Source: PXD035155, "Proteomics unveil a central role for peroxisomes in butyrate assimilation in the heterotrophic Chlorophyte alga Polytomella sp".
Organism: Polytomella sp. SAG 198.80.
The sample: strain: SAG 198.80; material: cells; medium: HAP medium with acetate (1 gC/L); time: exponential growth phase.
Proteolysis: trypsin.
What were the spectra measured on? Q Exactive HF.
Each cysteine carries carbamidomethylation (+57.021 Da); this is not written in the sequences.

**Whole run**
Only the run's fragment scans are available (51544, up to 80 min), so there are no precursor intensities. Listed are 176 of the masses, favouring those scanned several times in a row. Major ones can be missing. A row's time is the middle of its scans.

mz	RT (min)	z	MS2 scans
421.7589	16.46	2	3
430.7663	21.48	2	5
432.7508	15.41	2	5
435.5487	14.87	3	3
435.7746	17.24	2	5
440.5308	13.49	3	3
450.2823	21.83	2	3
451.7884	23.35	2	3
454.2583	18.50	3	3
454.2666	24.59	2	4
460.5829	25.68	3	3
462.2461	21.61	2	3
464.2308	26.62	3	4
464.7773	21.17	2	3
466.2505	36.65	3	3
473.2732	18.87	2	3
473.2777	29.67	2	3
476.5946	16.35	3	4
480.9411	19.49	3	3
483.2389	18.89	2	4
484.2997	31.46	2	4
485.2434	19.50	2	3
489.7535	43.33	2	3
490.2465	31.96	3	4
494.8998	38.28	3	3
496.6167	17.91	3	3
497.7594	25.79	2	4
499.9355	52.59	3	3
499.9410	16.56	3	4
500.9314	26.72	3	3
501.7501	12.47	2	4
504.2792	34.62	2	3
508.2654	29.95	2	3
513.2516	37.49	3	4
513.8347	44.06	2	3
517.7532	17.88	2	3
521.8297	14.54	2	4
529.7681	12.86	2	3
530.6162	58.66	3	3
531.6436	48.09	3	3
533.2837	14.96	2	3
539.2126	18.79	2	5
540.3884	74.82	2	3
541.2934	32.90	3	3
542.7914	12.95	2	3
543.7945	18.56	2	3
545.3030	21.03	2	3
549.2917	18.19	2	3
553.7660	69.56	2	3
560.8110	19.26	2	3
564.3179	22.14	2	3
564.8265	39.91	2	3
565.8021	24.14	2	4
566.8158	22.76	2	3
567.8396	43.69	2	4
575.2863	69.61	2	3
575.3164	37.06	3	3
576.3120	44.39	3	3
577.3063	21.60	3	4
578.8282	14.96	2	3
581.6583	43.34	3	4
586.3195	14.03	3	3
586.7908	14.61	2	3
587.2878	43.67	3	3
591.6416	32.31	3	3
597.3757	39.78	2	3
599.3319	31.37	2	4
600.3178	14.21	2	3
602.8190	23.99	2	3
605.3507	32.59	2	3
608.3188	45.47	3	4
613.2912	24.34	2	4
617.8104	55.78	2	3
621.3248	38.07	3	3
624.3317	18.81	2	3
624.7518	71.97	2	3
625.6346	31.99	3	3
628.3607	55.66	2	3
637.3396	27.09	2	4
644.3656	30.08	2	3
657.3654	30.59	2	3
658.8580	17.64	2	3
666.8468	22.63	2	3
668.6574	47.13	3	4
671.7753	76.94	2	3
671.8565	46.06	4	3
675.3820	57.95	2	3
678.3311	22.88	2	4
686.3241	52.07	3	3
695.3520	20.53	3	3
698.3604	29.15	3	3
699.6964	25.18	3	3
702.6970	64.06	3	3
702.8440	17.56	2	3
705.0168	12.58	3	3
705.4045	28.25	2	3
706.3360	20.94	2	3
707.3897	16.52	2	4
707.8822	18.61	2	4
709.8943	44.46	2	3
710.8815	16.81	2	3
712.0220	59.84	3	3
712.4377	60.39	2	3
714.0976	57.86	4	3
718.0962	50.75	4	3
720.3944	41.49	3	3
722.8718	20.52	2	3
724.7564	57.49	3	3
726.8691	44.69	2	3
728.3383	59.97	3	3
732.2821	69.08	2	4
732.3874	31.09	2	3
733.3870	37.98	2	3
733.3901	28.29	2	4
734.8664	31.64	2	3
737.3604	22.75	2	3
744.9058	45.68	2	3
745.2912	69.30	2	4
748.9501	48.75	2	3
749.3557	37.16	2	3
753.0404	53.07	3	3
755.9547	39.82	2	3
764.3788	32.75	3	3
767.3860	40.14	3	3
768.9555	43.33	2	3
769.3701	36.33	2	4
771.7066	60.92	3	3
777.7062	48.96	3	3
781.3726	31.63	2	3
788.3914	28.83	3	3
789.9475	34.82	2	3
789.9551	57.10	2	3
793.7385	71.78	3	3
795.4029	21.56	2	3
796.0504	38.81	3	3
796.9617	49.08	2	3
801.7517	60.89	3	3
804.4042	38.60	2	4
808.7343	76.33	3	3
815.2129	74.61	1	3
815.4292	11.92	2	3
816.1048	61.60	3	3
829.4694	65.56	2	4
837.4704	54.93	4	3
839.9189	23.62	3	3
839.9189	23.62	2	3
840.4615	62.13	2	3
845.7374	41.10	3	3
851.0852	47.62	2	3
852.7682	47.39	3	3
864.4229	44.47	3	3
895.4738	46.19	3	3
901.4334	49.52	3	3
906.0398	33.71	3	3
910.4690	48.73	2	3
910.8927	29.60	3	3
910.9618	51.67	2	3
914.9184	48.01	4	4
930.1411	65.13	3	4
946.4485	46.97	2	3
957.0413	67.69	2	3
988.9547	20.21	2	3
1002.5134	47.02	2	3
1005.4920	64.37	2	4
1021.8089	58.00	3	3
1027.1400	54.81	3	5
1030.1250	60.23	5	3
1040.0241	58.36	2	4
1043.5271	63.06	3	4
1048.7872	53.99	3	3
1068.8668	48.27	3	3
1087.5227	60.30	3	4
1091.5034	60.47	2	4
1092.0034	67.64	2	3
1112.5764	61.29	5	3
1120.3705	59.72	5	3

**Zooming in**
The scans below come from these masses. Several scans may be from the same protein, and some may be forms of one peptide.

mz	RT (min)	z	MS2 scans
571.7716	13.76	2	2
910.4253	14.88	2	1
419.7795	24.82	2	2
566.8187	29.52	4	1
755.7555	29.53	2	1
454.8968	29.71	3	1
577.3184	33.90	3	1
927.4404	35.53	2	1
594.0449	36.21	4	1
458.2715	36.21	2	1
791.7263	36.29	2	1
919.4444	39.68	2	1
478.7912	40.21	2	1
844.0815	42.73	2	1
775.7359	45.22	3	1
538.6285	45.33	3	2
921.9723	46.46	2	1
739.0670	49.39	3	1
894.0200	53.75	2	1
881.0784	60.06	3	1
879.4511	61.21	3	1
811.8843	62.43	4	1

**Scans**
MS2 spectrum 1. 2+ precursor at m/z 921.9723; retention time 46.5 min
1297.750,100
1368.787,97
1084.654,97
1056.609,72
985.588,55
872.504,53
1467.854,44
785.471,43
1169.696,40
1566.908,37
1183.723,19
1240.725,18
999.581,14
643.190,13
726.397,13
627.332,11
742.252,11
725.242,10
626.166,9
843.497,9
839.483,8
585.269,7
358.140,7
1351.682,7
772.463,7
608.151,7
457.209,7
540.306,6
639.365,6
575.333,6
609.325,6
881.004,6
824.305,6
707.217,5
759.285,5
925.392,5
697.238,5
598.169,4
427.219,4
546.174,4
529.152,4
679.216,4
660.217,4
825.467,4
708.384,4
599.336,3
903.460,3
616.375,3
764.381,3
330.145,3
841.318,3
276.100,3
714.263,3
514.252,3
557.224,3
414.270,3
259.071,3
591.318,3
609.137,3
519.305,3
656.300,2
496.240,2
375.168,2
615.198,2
Fragment ions:
575.33  y5
785.47  y7
872.50  y8
985.59  y9
1084.65  y10
1183.72  y11
546.17  b5
660.22  b6
759.29  b7
529.15  b5-NH3
643.19  b6-NH3
742.25  b7-NH3
841.32  b8-NH3
427.22  internal-PLSE
639.37  internal-PLSELV
Peptide call: SDDNNNVVISPLSELVK (90%)

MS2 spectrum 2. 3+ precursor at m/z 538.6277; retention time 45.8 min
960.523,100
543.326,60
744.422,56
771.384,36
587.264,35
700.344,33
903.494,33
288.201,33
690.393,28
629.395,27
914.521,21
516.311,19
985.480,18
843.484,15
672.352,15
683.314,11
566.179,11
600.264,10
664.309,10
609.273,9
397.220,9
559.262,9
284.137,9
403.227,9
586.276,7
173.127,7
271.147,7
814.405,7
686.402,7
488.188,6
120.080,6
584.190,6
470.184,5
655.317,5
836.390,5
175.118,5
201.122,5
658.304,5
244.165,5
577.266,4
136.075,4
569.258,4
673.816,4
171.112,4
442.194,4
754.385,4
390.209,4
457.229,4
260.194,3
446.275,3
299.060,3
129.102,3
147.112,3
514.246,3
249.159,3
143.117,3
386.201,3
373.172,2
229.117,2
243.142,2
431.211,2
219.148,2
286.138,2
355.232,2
Fragment ions:
175.12  y1
288.20  y2
403.23  y3
516.31  y4
629.40  y5
744.42  y6
843.48  y7
914.52  y8
373.17  b3
587.26  b5
700.34  b6
771.38  b7
386.20  b7 2+
985.48  b9
470.18  b4-H2O
569.26  b5-H2O
683.31  b6-NH3
672.35  a6
143.12  internal-AV-CO
171.11  internal-AV
201.12  internal-DL-CO
229.12  internal-DL
286.14  internal-AVD
457.23  internal-DLLD
Peptide call: KEDDVIAVDLLDIR (99%)

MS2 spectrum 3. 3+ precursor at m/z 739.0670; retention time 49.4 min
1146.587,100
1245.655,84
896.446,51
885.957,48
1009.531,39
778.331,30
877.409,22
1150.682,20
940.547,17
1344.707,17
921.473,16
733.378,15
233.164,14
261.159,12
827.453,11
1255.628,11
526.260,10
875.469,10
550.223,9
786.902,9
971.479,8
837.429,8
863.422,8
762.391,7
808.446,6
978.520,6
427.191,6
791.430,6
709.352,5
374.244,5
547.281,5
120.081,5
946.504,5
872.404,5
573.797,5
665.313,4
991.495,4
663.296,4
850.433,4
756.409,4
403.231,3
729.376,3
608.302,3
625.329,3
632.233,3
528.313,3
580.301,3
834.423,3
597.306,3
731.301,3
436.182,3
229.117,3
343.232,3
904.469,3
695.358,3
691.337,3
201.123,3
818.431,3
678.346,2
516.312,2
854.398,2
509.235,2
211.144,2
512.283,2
Fragment ions:
547.28  y5
733.38  y7
896.45  y8
1009.53  y9
1146.59  y10
573.80  y10 2+
1245.66  y11
1344.71  y12
786.90  y14 2+
837.43  y15 2+
885.96  y16 2+
921.47  y17 2+
261.16  b2
374.24  b3
233.16  a2
201.12  internal-VT
427.19  internal-PTNN
526.26  internal-PTNNV
625.33  internal-PTNNVV
120.08  imm. F
Peptide call: FILAPTNNVVHIYSVVTGDR (99%)

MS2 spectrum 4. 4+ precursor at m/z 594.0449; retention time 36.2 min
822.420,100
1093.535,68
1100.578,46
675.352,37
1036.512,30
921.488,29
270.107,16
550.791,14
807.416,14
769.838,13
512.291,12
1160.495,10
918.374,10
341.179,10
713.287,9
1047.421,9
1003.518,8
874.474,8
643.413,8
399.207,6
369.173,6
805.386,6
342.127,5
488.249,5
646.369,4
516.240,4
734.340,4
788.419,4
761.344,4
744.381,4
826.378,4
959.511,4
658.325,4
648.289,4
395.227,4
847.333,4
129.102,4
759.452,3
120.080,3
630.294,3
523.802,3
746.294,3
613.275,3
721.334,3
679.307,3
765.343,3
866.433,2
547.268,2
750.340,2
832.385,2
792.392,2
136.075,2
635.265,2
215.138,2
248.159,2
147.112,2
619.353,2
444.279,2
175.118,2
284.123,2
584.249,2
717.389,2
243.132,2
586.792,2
Fragment ions:
147.11  y1
646.37  y5
759.45  y6
874.47  y7
1003.52  y8
1100.58  y9
550.79  y9 2+
243.13  b2
1160.50  b10
750.34  b13 2+
129.10  y1-H2O
215.14  a2
120.08  imm. F
Peptide call: IEDEKFDPDAIPEDIEEIKK (90%)

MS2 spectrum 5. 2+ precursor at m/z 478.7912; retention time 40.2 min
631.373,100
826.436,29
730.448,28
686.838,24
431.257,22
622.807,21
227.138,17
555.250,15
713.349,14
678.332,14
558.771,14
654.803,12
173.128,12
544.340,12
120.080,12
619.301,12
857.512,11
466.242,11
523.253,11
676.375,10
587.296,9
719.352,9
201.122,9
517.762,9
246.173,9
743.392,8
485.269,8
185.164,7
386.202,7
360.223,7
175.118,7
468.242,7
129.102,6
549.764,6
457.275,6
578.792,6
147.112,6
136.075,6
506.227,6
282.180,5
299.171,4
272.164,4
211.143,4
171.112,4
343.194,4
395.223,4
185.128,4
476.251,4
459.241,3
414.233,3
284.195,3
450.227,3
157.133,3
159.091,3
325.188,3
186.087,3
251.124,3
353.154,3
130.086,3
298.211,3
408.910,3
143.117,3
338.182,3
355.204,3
Fragment ions:
147.11  y1
360.22  y3
431.26  y4
544.34  y5
631.37  y6
730.45  y7
227.14  b2
129.10  y1-H2O
130.09  y1-NH3
343.19  y3-NH3
414.23  y4-NH3
395.22  b4-H2O
298.21  a3
299.17  internal-IAN
386.20  internal-SIAN
Peptide call: [Acetyl]-ALVSIANVK (99%)

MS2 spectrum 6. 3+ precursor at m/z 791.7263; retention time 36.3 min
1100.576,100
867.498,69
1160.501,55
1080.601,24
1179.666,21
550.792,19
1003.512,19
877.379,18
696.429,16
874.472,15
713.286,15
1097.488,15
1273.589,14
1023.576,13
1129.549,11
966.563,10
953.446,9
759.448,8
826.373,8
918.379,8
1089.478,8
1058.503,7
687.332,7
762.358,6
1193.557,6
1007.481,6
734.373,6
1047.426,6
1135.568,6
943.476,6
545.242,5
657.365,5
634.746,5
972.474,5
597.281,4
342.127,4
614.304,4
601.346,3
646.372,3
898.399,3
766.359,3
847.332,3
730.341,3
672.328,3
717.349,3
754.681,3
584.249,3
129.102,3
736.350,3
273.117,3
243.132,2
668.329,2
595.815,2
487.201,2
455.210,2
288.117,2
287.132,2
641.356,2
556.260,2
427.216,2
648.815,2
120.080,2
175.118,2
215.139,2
Same neutral mass as scan 4, in a different charge state and at about the same time. The peaks in common include that scan's b2, b10, y5, y6, y7, y8, y9 and y9 2+.
Fragment ions:
646.37  y5
759.45  y6
874.47  y7
1003.51  y8
1100.58  y9
550.79  y9 2+
243.13  b2
487.20  b4
762.36  b6
877.38  b7
1089.48  b9
545.24  b9 2+
1160.50  b10
1273.59  b11
129.10  y1-H2O
597.28  b5-H2O
215.14  a2
342.13  internal-PED
455.21  internal-IPED
584.25  internal-PEDIE
120.08  imm. F
Peptide call: IEDEKFDPDAIPEDIEEIKK (99%)

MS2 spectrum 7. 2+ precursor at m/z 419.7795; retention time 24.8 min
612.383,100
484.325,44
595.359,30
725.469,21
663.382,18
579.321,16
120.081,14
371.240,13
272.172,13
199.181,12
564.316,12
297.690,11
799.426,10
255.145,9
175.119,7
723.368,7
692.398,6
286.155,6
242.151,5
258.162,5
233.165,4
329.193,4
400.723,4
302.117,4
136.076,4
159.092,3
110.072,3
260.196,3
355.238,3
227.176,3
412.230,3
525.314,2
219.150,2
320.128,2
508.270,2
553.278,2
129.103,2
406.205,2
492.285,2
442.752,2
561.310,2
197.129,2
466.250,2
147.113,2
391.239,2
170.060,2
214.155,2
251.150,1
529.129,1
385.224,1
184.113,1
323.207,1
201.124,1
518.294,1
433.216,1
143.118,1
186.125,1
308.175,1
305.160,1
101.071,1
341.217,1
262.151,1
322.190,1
Fragment ions:
175.12  y1
272.17  y2
371.24  y3
484.33  y4
612.38  y5
725.47  y6
227.18  b2
355.24  b3
255.15  y2-NH3
595.36  y5-NH3
199.18  a2
197.13  internal-VP
214.16  internal-LQ-CO
242.15  internal-LQ
341.22  internal-QIV
101.07  imm. Q
Peptide call: LLQIVPR (99%)

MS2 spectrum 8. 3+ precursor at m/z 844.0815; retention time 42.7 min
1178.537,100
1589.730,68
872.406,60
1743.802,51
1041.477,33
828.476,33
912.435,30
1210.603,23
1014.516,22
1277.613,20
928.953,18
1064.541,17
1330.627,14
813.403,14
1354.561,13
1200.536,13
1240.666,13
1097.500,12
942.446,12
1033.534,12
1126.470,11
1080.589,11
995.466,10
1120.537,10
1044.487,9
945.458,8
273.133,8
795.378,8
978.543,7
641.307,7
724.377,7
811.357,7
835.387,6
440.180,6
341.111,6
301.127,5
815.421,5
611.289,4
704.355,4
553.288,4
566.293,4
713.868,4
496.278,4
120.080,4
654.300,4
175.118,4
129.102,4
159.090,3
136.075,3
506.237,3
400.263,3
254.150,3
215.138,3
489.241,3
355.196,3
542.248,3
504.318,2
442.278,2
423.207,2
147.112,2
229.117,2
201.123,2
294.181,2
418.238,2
Fragment ions:
175.12  y1
611.29  y4
724.38  y5
912.44  y7
1041.48  y8
1178.54  y9
1277.61  y10
1589.73  y13
795.38  y13 2+
1743.80  y15
872.41  y15 2+
928.95  y16 2+
1064.54  y19 2+
301.13  b2
835.39  y14-NH3 2+
273.13  a2
201.12  internal-TV
215.14  internal-TI
136.08  imm. Y
159.09  imm. W
Peptide call: NWTGTIIGPPNTVHEGMIYCLR selected as M+1 (99%)

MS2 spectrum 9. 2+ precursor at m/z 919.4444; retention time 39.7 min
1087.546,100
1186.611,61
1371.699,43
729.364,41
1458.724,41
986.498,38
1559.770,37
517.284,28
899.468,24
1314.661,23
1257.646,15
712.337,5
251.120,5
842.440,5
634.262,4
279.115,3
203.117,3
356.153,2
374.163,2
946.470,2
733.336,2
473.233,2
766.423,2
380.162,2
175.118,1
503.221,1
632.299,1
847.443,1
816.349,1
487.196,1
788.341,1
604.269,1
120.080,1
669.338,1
Fragment ions:
175.12  y1
517.28  y4
729.36  y6
842.44  y7
899.47  y8
986.50  y9
1087.55  y10
1186.61  y11
1257.65  y12
1314.66  y13
1371.70  y14
1458.72  y15
1559.77  y16
279.12  b2
380.16  b3
712.34  y6-NH3
634.26  b7-H2O
733.34  b8-H2O
251.12  a2
120.08  imm. F
Peptide call: FMTSGGAVTSGLPDGWVR (99%)

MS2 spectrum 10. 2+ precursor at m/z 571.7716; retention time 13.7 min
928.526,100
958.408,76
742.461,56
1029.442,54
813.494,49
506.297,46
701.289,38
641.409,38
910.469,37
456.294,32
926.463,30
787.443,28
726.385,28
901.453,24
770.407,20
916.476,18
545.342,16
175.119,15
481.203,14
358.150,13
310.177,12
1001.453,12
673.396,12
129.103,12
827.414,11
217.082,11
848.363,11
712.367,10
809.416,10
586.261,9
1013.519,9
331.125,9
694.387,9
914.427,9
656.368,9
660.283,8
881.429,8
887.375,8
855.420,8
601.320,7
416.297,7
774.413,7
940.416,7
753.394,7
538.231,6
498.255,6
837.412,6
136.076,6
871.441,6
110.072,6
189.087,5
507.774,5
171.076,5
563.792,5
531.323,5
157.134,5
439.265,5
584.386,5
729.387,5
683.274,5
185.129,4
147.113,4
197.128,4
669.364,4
Fragment ions:
147.11  y1
310.18  y2
506.30  y4
669.36  y5
726.39  y6
855.42  y7
926.46  y8
217.08  b2
129.10  y1-H2O
837.41  y7-H2O
189.09  a2
136.08  imm. Y
Peptide call: TDAEGYPVYK (99%)

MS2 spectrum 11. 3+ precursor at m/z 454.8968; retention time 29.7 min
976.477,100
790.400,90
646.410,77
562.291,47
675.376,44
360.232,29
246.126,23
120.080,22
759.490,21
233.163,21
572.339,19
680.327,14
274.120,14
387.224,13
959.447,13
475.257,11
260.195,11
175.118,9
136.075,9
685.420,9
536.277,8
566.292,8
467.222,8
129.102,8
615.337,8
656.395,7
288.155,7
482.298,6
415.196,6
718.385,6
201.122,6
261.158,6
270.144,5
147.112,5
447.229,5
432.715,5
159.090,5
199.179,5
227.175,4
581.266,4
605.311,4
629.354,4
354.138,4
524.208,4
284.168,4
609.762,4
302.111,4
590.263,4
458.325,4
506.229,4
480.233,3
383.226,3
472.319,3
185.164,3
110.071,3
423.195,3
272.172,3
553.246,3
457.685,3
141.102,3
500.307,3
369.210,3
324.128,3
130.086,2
Fragment ions:
175.12  y1
360.23  y3
475.26  y4
562.29  y5
675.38  y6
790.40  y7
976.48  y8
274.12  b2
959.45  y8-NH3
480.23  y8-NH3 2+
536.28  y9-H2O 2+
246.13  a2
201.12  internal-IS
302.11  internal-WD
415.20  internal-IWD
159.09  imm. W
Peptide call: ICIWDISDGKR (99%)

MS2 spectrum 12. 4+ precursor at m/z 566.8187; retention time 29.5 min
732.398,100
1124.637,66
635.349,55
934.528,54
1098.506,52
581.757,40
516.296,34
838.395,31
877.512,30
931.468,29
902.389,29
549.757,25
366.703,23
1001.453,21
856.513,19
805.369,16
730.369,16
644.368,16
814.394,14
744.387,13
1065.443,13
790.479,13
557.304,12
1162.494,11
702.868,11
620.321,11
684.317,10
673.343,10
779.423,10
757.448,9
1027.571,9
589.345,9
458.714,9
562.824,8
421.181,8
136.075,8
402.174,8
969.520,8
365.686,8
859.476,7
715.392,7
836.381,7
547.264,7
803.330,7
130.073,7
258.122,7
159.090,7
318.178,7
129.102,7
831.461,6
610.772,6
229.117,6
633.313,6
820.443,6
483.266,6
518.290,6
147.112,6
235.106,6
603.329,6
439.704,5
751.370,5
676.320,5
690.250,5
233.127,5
Fragment ions:
635.35  y5
318.18  y5 2+
732.40  y6
366.70  y6 2+
831.46  y7
1124.64  y10
562.82  y10 2+
229.12  b2
136.08  imm. Y
Peptide call: LDVAGGEELKKPPVVPPLYSR (90%)

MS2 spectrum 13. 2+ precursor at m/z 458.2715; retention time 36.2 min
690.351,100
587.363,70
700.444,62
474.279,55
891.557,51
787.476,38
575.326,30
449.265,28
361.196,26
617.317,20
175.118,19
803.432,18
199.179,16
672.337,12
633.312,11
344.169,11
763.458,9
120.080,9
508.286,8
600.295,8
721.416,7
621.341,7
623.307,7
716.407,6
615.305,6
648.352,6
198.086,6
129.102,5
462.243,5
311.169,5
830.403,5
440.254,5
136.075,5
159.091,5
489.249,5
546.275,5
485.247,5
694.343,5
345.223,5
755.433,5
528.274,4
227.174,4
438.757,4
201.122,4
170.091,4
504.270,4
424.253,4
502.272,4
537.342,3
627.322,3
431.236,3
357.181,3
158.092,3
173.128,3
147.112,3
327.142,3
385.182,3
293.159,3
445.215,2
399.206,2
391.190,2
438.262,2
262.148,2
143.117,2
Fragment ions:
175.12  y1
361.20  y2
474.28  y3
587.36  y4
700.44  y5
787.48  y6
158.09  y1-NH3
344.17  y2-NH3
198.09  b2-H2O
311.17  b3-H2O
424.25  b4-H2O
449.27  prec-H2O 2+
173.13  internal-SL-CO
199.18  internal-LL-CO
201.12  internal-SL
227.17  internal-LL
159.09  imm. W
Peptide call: QSLLIWR (99%)

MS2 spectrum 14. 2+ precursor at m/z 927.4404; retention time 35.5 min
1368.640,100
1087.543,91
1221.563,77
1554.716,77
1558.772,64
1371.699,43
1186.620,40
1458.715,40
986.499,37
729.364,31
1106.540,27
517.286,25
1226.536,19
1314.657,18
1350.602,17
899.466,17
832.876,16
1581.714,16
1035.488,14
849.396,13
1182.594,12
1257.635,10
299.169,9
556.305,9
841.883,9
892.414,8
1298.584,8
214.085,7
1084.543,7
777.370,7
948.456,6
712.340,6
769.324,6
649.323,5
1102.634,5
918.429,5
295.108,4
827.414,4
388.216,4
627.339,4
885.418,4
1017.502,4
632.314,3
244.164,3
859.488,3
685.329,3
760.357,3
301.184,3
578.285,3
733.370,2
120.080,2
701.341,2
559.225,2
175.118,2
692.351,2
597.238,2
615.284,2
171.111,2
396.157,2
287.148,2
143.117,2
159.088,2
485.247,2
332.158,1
Compared with scan 9, the neutral mass is about 15.99 Da heavier. Shared peaks include scan 9's y8, y9, y10, y11, y12, y13, y14 and y15. Shifted by that mass: scan 9's b2 to 295.11, b3 to 396.16.
Fragment ions:
175.12  y1
517.29  y4
632.31  y5
729.36  y6
899.47  y8
986.50  y9
1087.54  y10
1186.62  y11
1257.64  y12
1314.66  y13
1371.70  y14
1458.72  y15
295.11  b2
396.16  b3
597.24  b6
615.28  y5-NH3
712.34  y6-NH3
485.25  y9-NH3 2+
649.32  y13-NH3 2+
332.16  b3-CH4SO
918.43  prec-H2O 2+
120.08  imm. F
159.09  imm. W
Peptide call: FM[Oxidation]TSGGAVTSGLPDGWVR (99%)

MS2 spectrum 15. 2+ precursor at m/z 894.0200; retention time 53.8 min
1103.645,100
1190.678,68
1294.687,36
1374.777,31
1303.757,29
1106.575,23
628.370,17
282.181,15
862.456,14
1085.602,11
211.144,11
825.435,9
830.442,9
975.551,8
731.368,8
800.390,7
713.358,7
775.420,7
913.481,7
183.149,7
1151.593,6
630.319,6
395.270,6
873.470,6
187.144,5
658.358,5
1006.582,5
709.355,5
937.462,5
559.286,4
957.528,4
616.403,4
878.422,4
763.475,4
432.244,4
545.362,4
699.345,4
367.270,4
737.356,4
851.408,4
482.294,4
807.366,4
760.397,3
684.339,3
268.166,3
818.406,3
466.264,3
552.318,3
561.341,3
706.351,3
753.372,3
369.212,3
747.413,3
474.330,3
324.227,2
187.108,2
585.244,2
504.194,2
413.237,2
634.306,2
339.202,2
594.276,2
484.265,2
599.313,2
Fragment ions:
474.33  y4
545.36  y5
616.40  y6
763.48  y7
1006.58  y10
1103.65  y11
552.32  y11 2+
1190.68  y12
1303.76  y13
1374.78  y14
413.24  b4
466.26  b5-H2O
183.15  internal-PL-CO
211.14  internal-PL
282.18  internal-PLA
369.21  internal-ALSP
482.29  internal-PLALS
559.29  internal-PSGVFA
Peptide call: TTPLALSPSGVFAATIIK (99%)

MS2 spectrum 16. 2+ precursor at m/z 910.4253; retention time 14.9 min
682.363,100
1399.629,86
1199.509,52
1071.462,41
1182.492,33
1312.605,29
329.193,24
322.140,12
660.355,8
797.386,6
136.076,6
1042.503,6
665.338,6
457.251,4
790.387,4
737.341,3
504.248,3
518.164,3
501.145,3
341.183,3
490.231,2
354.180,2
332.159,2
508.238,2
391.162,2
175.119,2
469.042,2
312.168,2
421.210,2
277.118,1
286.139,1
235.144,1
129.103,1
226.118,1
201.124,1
Fragment ions:
175.12  y1
329.19  y3
457.25  y4
682.36  y6
797.39  y7
1071.46  y9
1312.61  y11
1399.63  y12
322.14  b3
421.21  b4
508.24  b5
312.17  y3-NH3
665.34  y6-NH3
1182.49  y10-NH3
490.23  b5-H2O
201.12  internal-SI
226.12  internal-PQ
354.18  internal-PQQ
518.16  internal-QCND
136.08  imm. Y
Peptide call: SAYVSIQCNDPQQPGR (99%)

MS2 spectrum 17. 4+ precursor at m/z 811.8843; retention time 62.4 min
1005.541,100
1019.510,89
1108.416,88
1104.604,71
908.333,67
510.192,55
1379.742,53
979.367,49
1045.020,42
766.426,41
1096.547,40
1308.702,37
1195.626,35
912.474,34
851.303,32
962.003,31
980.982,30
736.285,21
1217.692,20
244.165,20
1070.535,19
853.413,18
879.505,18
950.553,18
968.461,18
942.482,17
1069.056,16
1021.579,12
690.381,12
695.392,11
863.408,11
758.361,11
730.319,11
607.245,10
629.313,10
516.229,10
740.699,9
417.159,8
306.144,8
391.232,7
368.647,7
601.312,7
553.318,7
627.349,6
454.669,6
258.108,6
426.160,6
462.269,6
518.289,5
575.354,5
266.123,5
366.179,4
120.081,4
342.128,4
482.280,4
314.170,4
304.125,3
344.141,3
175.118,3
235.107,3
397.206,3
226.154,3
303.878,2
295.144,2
Fragment ions:
244.17  y2
391.23  y3
462.27  y4
575.35  y5
690.38  y6
968.46  y8
1096.55  y9
1195.63  y10
1308.70  y11
1379.74  y12
912.47  y16 2+
962.00  y17 2+
1019.51  y18 2+
1069.06  y19 2+
266.12  b2
510.19  b4
607.25  b5
304.13  b5 2+
736.29  b6
368.65  b6 2+
851.30  b7
426.16  b7 2+
908.33  b8
454.67  b8 2+
979.37  b9
1108.42  b10
226.15  y2-H2O
417.16  b7-H2O 2+
258.11  internal-QE
314.17  internal-VDV
342.13  internal-EDP
344.14  internal-EVD
120.08  imm. F
Peptide call: HQEDPEDGAEVDVSDIEALVKDYDIAFPK (99%)

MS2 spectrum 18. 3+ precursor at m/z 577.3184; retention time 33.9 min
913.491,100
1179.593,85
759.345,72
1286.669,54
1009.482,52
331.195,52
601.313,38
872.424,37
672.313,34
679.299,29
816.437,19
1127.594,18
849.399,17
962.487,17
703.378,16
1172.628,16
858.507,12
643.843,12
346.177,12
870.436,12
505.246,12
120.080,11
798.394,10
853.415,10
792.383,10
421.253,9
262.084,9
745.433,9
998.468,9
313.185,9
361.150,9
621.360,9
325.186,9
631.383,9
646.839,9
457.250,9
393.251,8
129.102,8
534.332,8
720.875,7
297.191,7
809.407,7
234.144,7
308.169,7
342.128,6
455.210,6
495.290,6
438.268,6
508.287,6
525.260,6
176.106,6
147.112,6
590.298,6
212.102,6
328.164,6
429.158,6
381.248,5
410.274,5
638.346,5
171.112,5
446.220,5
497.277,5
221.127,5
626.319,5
Fragment ions:
147.11  y1
234.14  y2
331.20  y3
446.22  y4
672.31  y6
759.35  y7
872.42  y8
1009.48  y9
505.25  y9 2+
1179.59  y11
590.30  y11 2+
646.84  y12 2+
703.38  y13 2+
171.11  b2
325.19  b4
438.27  b5
858.51  b9
129.10  y1-H2O
313.19  y3-H2O
297.19  a4
410.27  a5
212.10  internal-GGP
308.17  internal-GIH
342.13  internal-PED
381.25  internal-GPLI
421.25  internal-IGIH
429.16  internal-SPED
631.38  internal-PLIGIH
Peptide call: LGGPLIGIHISPEDPSK (99%)

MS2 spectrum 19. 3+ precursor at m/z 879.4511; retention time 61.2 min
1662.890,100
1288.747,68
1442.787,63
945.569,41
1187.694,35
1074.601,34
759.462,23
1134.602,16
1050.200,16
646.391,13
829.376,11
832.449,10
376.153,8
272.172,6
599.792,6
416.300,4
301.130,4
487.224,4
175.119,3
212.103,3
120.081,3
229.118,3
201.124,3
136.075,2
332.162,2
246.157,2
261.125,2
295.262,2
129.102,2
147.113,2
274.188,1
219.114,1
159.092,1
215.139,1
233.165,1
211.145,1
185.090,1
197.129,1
Fragment ions:
147.11  y1
416.30  y3
646.39  y5
759.46  y6
945.57  y8
1074.60  y9
1187.69  y10
1288.75  y11
1662.89  y14
229.12  b2
376.15  b3
129.10  y1-H2O
201.12  a2
197.13  internal-TL-H2O
212.10  internal-NP
215.14  internal-TL
261.13  internal-M[Oxidation]L
301.13  internal-NW
332.16  internal-M[Oxidation]LA
136.08  imm. Y
159.09  imm. W
Peptide call: VEM[Oxidation]LANWNPNYTLESVLTELRK (99%)

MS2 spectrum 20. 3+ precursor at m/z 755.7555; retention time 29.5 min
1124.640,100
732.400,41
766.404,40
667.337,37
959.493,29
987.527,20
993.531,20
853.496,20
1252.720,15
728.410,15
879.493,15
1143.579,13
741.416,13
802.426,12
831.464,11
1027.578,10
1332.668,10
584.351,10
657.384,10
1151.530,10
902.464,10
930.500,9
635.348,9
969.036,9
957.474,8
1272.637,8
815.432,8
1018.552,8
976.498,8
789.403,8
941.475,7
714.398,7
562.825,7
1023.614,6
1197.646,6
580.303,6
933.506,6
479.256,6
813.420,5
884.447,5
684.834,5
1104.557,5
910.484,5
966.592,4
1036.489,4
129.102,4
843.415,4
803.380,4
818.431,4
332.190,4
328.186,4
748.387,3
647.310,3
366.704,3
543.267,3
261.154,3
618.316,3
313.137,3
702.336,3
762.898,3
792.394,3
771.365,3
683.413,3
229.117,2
Fragment ions:
635.35  y5
732.40  y6
366.70  y6 2+
831.46  y7
1027.58  y9
1124.64  y10
562.83  y10 2+
1252.72  y11
933.51  y17 2+
969.04  y18 2+
229.12  b2
328.19  b3
771.37  b8
884.45  b9
618.32  y5-NH3
714.40  y6-H2O
993.53  b19-NH3 2+
Peptide call: LDVAGGEELKKPPVVPPLYSR selected as M+1 (99%)

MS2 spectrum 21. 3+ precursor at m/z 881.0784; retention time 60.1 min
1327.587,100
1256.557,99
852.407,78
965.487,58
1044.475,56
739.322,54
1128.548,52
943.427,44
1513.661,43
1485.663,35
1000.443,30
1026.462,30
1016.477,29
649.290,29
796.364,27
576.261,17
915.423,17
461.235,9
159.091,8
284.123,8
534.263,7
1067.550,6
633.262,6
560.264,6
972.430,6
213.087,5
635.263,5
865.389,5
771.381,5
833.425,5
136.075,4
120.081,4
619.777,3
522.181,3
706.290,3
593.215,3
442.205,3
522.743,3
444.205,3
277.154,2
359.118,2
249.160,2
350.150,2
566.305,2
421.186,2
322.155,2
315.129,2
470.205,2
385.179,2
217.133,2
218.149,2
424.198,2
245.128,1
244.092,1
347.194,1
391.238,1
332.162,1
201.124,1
Fragment ions:
218.15  y2
347.19  y3
461.24  y4
576.26  y5
739.32  y6
852.41  y7
965.49  y8
1128.55  y9
534.26  b4
649.29  b5
796.36  b6
943.43  b7
1044.48  b8
522.74  b8 2+
1256.56  b10
1327.59  b11
1513.66  b12
201.12  y2-NH3
444.21  y4-NH3
120.08  b2-NH3 2+
1026.46  b8-H2O
619.78  b10-H2O 2+
391.24  a3
1016.48  a8
213.09  internal-PD
244.09  internal-NE
249.16  internal-YI-CO
277.15  internal-YI
284.12  internal-PDA
315.13  internal-NEA
322.16  internal-WY-CO
350.15  internal-WY
359.12  internal-DNE
421.19  internal-AWY
470.21  internal-PDAW
522.18  internal-YDNE
633.26  internal-PDAWY
136.08  imm. Y
159.09  imm. W
Peptide call: VRYDDFFTPDAWYILYDNEAK (99%)

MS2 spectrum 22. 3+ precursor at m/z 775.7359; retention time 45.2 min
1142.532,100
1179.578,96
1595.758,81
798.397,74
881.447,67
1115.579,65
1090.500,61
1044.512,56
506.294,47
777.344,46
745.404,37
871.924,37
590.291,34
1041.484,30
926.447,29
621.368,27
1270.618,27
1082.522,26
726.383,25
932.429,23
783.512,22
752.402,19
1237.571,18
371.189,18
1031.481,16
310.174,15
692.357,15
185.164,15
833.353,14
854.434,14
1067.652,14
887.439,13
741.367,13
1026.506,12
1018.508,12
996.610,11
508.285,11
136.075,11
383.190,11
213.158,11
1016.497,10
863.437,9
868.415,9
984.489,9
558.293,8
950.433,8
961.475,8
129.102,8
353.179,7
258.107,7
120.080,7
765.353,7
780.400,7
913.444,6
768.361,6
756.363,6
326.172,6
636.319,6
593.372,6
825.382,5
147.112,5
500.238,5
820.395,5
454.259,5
Compared with scan 10, this peptide measures about 1182.66 Da heavier. Recurring here: that scan's y1, y2, y4, y6 and y8.
Fragment ions:
147.11  y1
310.17  y2
506.29  y4
726.38  y6
926.45  y8
1041.48  y9
1142.53  y10
1270.62  y11
692.36  y12 2+
798.40  y14 2+
871.92  y15 2+
213.16  b2
129.10  y1-H2O
185.16  a2
258.11  internal-AEG
326.17  internal-PDL
353.18  internal-LEQ-H2O
371.19  internal-LEQ
120.08  imm. F
136.08  imm. Y
Peptide call: VLEQLFPDLKTDAEGYPVYK (99%)

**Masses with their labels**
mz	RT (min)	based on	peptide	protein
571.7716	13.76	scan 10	TDAEGYPVYK	tRNA-binding domain-containing protein (A0A7S0VRF5)
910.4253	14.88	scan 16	SAYVSIQCNDPQQPGR	Anaphase-promoting complex subunit 4 WD40 domain-containing protein (A0A7S0UR52)
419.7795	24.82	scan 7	LLQIVPR	Anaphase-promoting complex subunit 4 WD40 domain-containing protein (A0A7S0UR52)
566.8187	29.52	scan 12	LDVAGGEELKKPPVVPPLYSR	50S ribosomal protein L22, chloroplastic (A0A7S0V2L0)
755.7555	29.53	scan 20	LDVAGGEELKKPPVVPPLYSR selected as M+1	50S ribosomal protein L22, chloroplastic (A0A7S0V2L0)
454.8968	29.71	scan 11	ICIWDISDGKR	Anaphase-promoting complex subunit 4 WD40 domain-containing protein (A0A7S0UR52)
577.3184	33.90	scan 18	LGGPLIGIHISPEDPSK	Anaphase-promoting complex subunit 4 WD40 domain-containing protein (A0A7S0UR52)
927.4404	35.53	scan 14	FM[Oxidation]TSGGAVTSGLPDGWVR	tRNA-binding domain-containing protein (A0A7S0VRF5)
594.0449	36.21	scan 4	IEDEKFDPDAIPEDIEEIKK	Uncharacterized protein (A0A7S0YJM7)
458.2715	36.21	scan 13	QSLLIWR	Anaphase-promoting complex subunit 4 WD40 domain-containing protein (A0A7S0UR52)
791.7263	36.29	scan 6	IEDEKFDPDAIPEDIEEIKK	Uncharacterized protein (A0A7S0YJM7)
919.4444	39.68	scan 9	FMTSGGAVTSGLPDGWVR	tRNA-binding domain-containing protein (A0A7S0VRF5)
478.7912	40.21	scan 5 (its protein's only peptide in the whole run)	[Acetyl]-ALVSIANVK	Endonuclease/exonuclease/phosphatase domain-containing protein (A0A7S0UU93) (rests on one peptide)
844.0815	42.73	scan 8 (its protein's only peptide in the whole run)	NWTGTIIGPPNTVHEGMIYCLR selected as M+1	UBC core domain-containing protein (A0A7S0V6M8) (rests on one peptide)
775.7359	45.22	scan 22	VLEQLFPDLKTDAEGYPVYK	tRNA-binding domain-containing protein (A0A7S0VRF5)
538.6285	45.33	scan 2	KEDDVIAVDLLDIR	tRNA-binding domain-containing protein (A0A7S0VRF5)
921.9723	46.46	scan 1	SDDNNNVVISPLSELVK	50S ribosomal protein L22, chloroplastic (A0A7S0V2L0)
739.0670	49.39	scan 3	FILAPTNNVVHIYSVVTGDR	Anaphase-promoting complex subunit 4 WD40 domain-containing protein (A0A7S0UR52)
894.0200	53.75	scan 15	TTPLALSPSGVFAATIIK	Anaphase-promoting complex subunit 4 WD40 domain-containing protein (A0A7S0UR52)
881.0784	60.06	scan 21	VRYDDFFTPDAWYILYDNEAK	Uncharacterized protein (A0A7S0V208)
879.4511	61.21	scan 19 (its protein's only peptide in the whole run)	VEM[Oxidation]LANWNPNYTLESVLTELRK	UBC core domain-containing protein (A0A7S0V6M8) (rests on one peptide)
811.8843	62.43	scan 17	HQEDPEDGAEVDVSDIEALVKDYDIAFPK	Uncharacterized protein (A0A7S0V208)

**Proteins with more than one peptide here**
- Scans 1, 12 and 20: 2 peptides of 50S ribosomal protein L22, chloroplastic (PPAR00522_LOCUS13669, A0A7S0V2L0, Polytomella parva). These scans cover residues 58-74 and 84-104 of its 284 residues.
- Scans 2, 9, 10, 14 and 22: 4 peptides of tRNA-binding domain-containing protein (PPAR00522_LOCUS20775, A0A7S0VRF5, Polytomella parva). These scans cover residues 297-310, 424-443 and 447-464 of its 464 residues.
- Scans 3, 7, 11, 13, 15, 16 and 18: 7 peptides of Anaphase-promoting complex subunit 4 WD40 domain-containing protein (PPAR00522_LOCUS3386, A0A7S0UR52, Polytomella parva). These scans cover residues 20-39, 72-82, 103-118, 150-174, 292-308 and 394-400 of its 702 residues.
- Scans 8 and 19: 2 peptides of UBC core domain-containing protein (PPAR00522_LOCUS13827, A0A7S0V6M8, Polytomella parva). These scans cover residues 56-77 and 114-135 of its 153 residues.
- Scans 17 and 21: 2 peptides of Uncharacterized protein (PPAR00522_LOCUS11504, A0A7S0V208, Polytomella parva). These scans cover residues 91-111 and 165-193 of its 238 residues.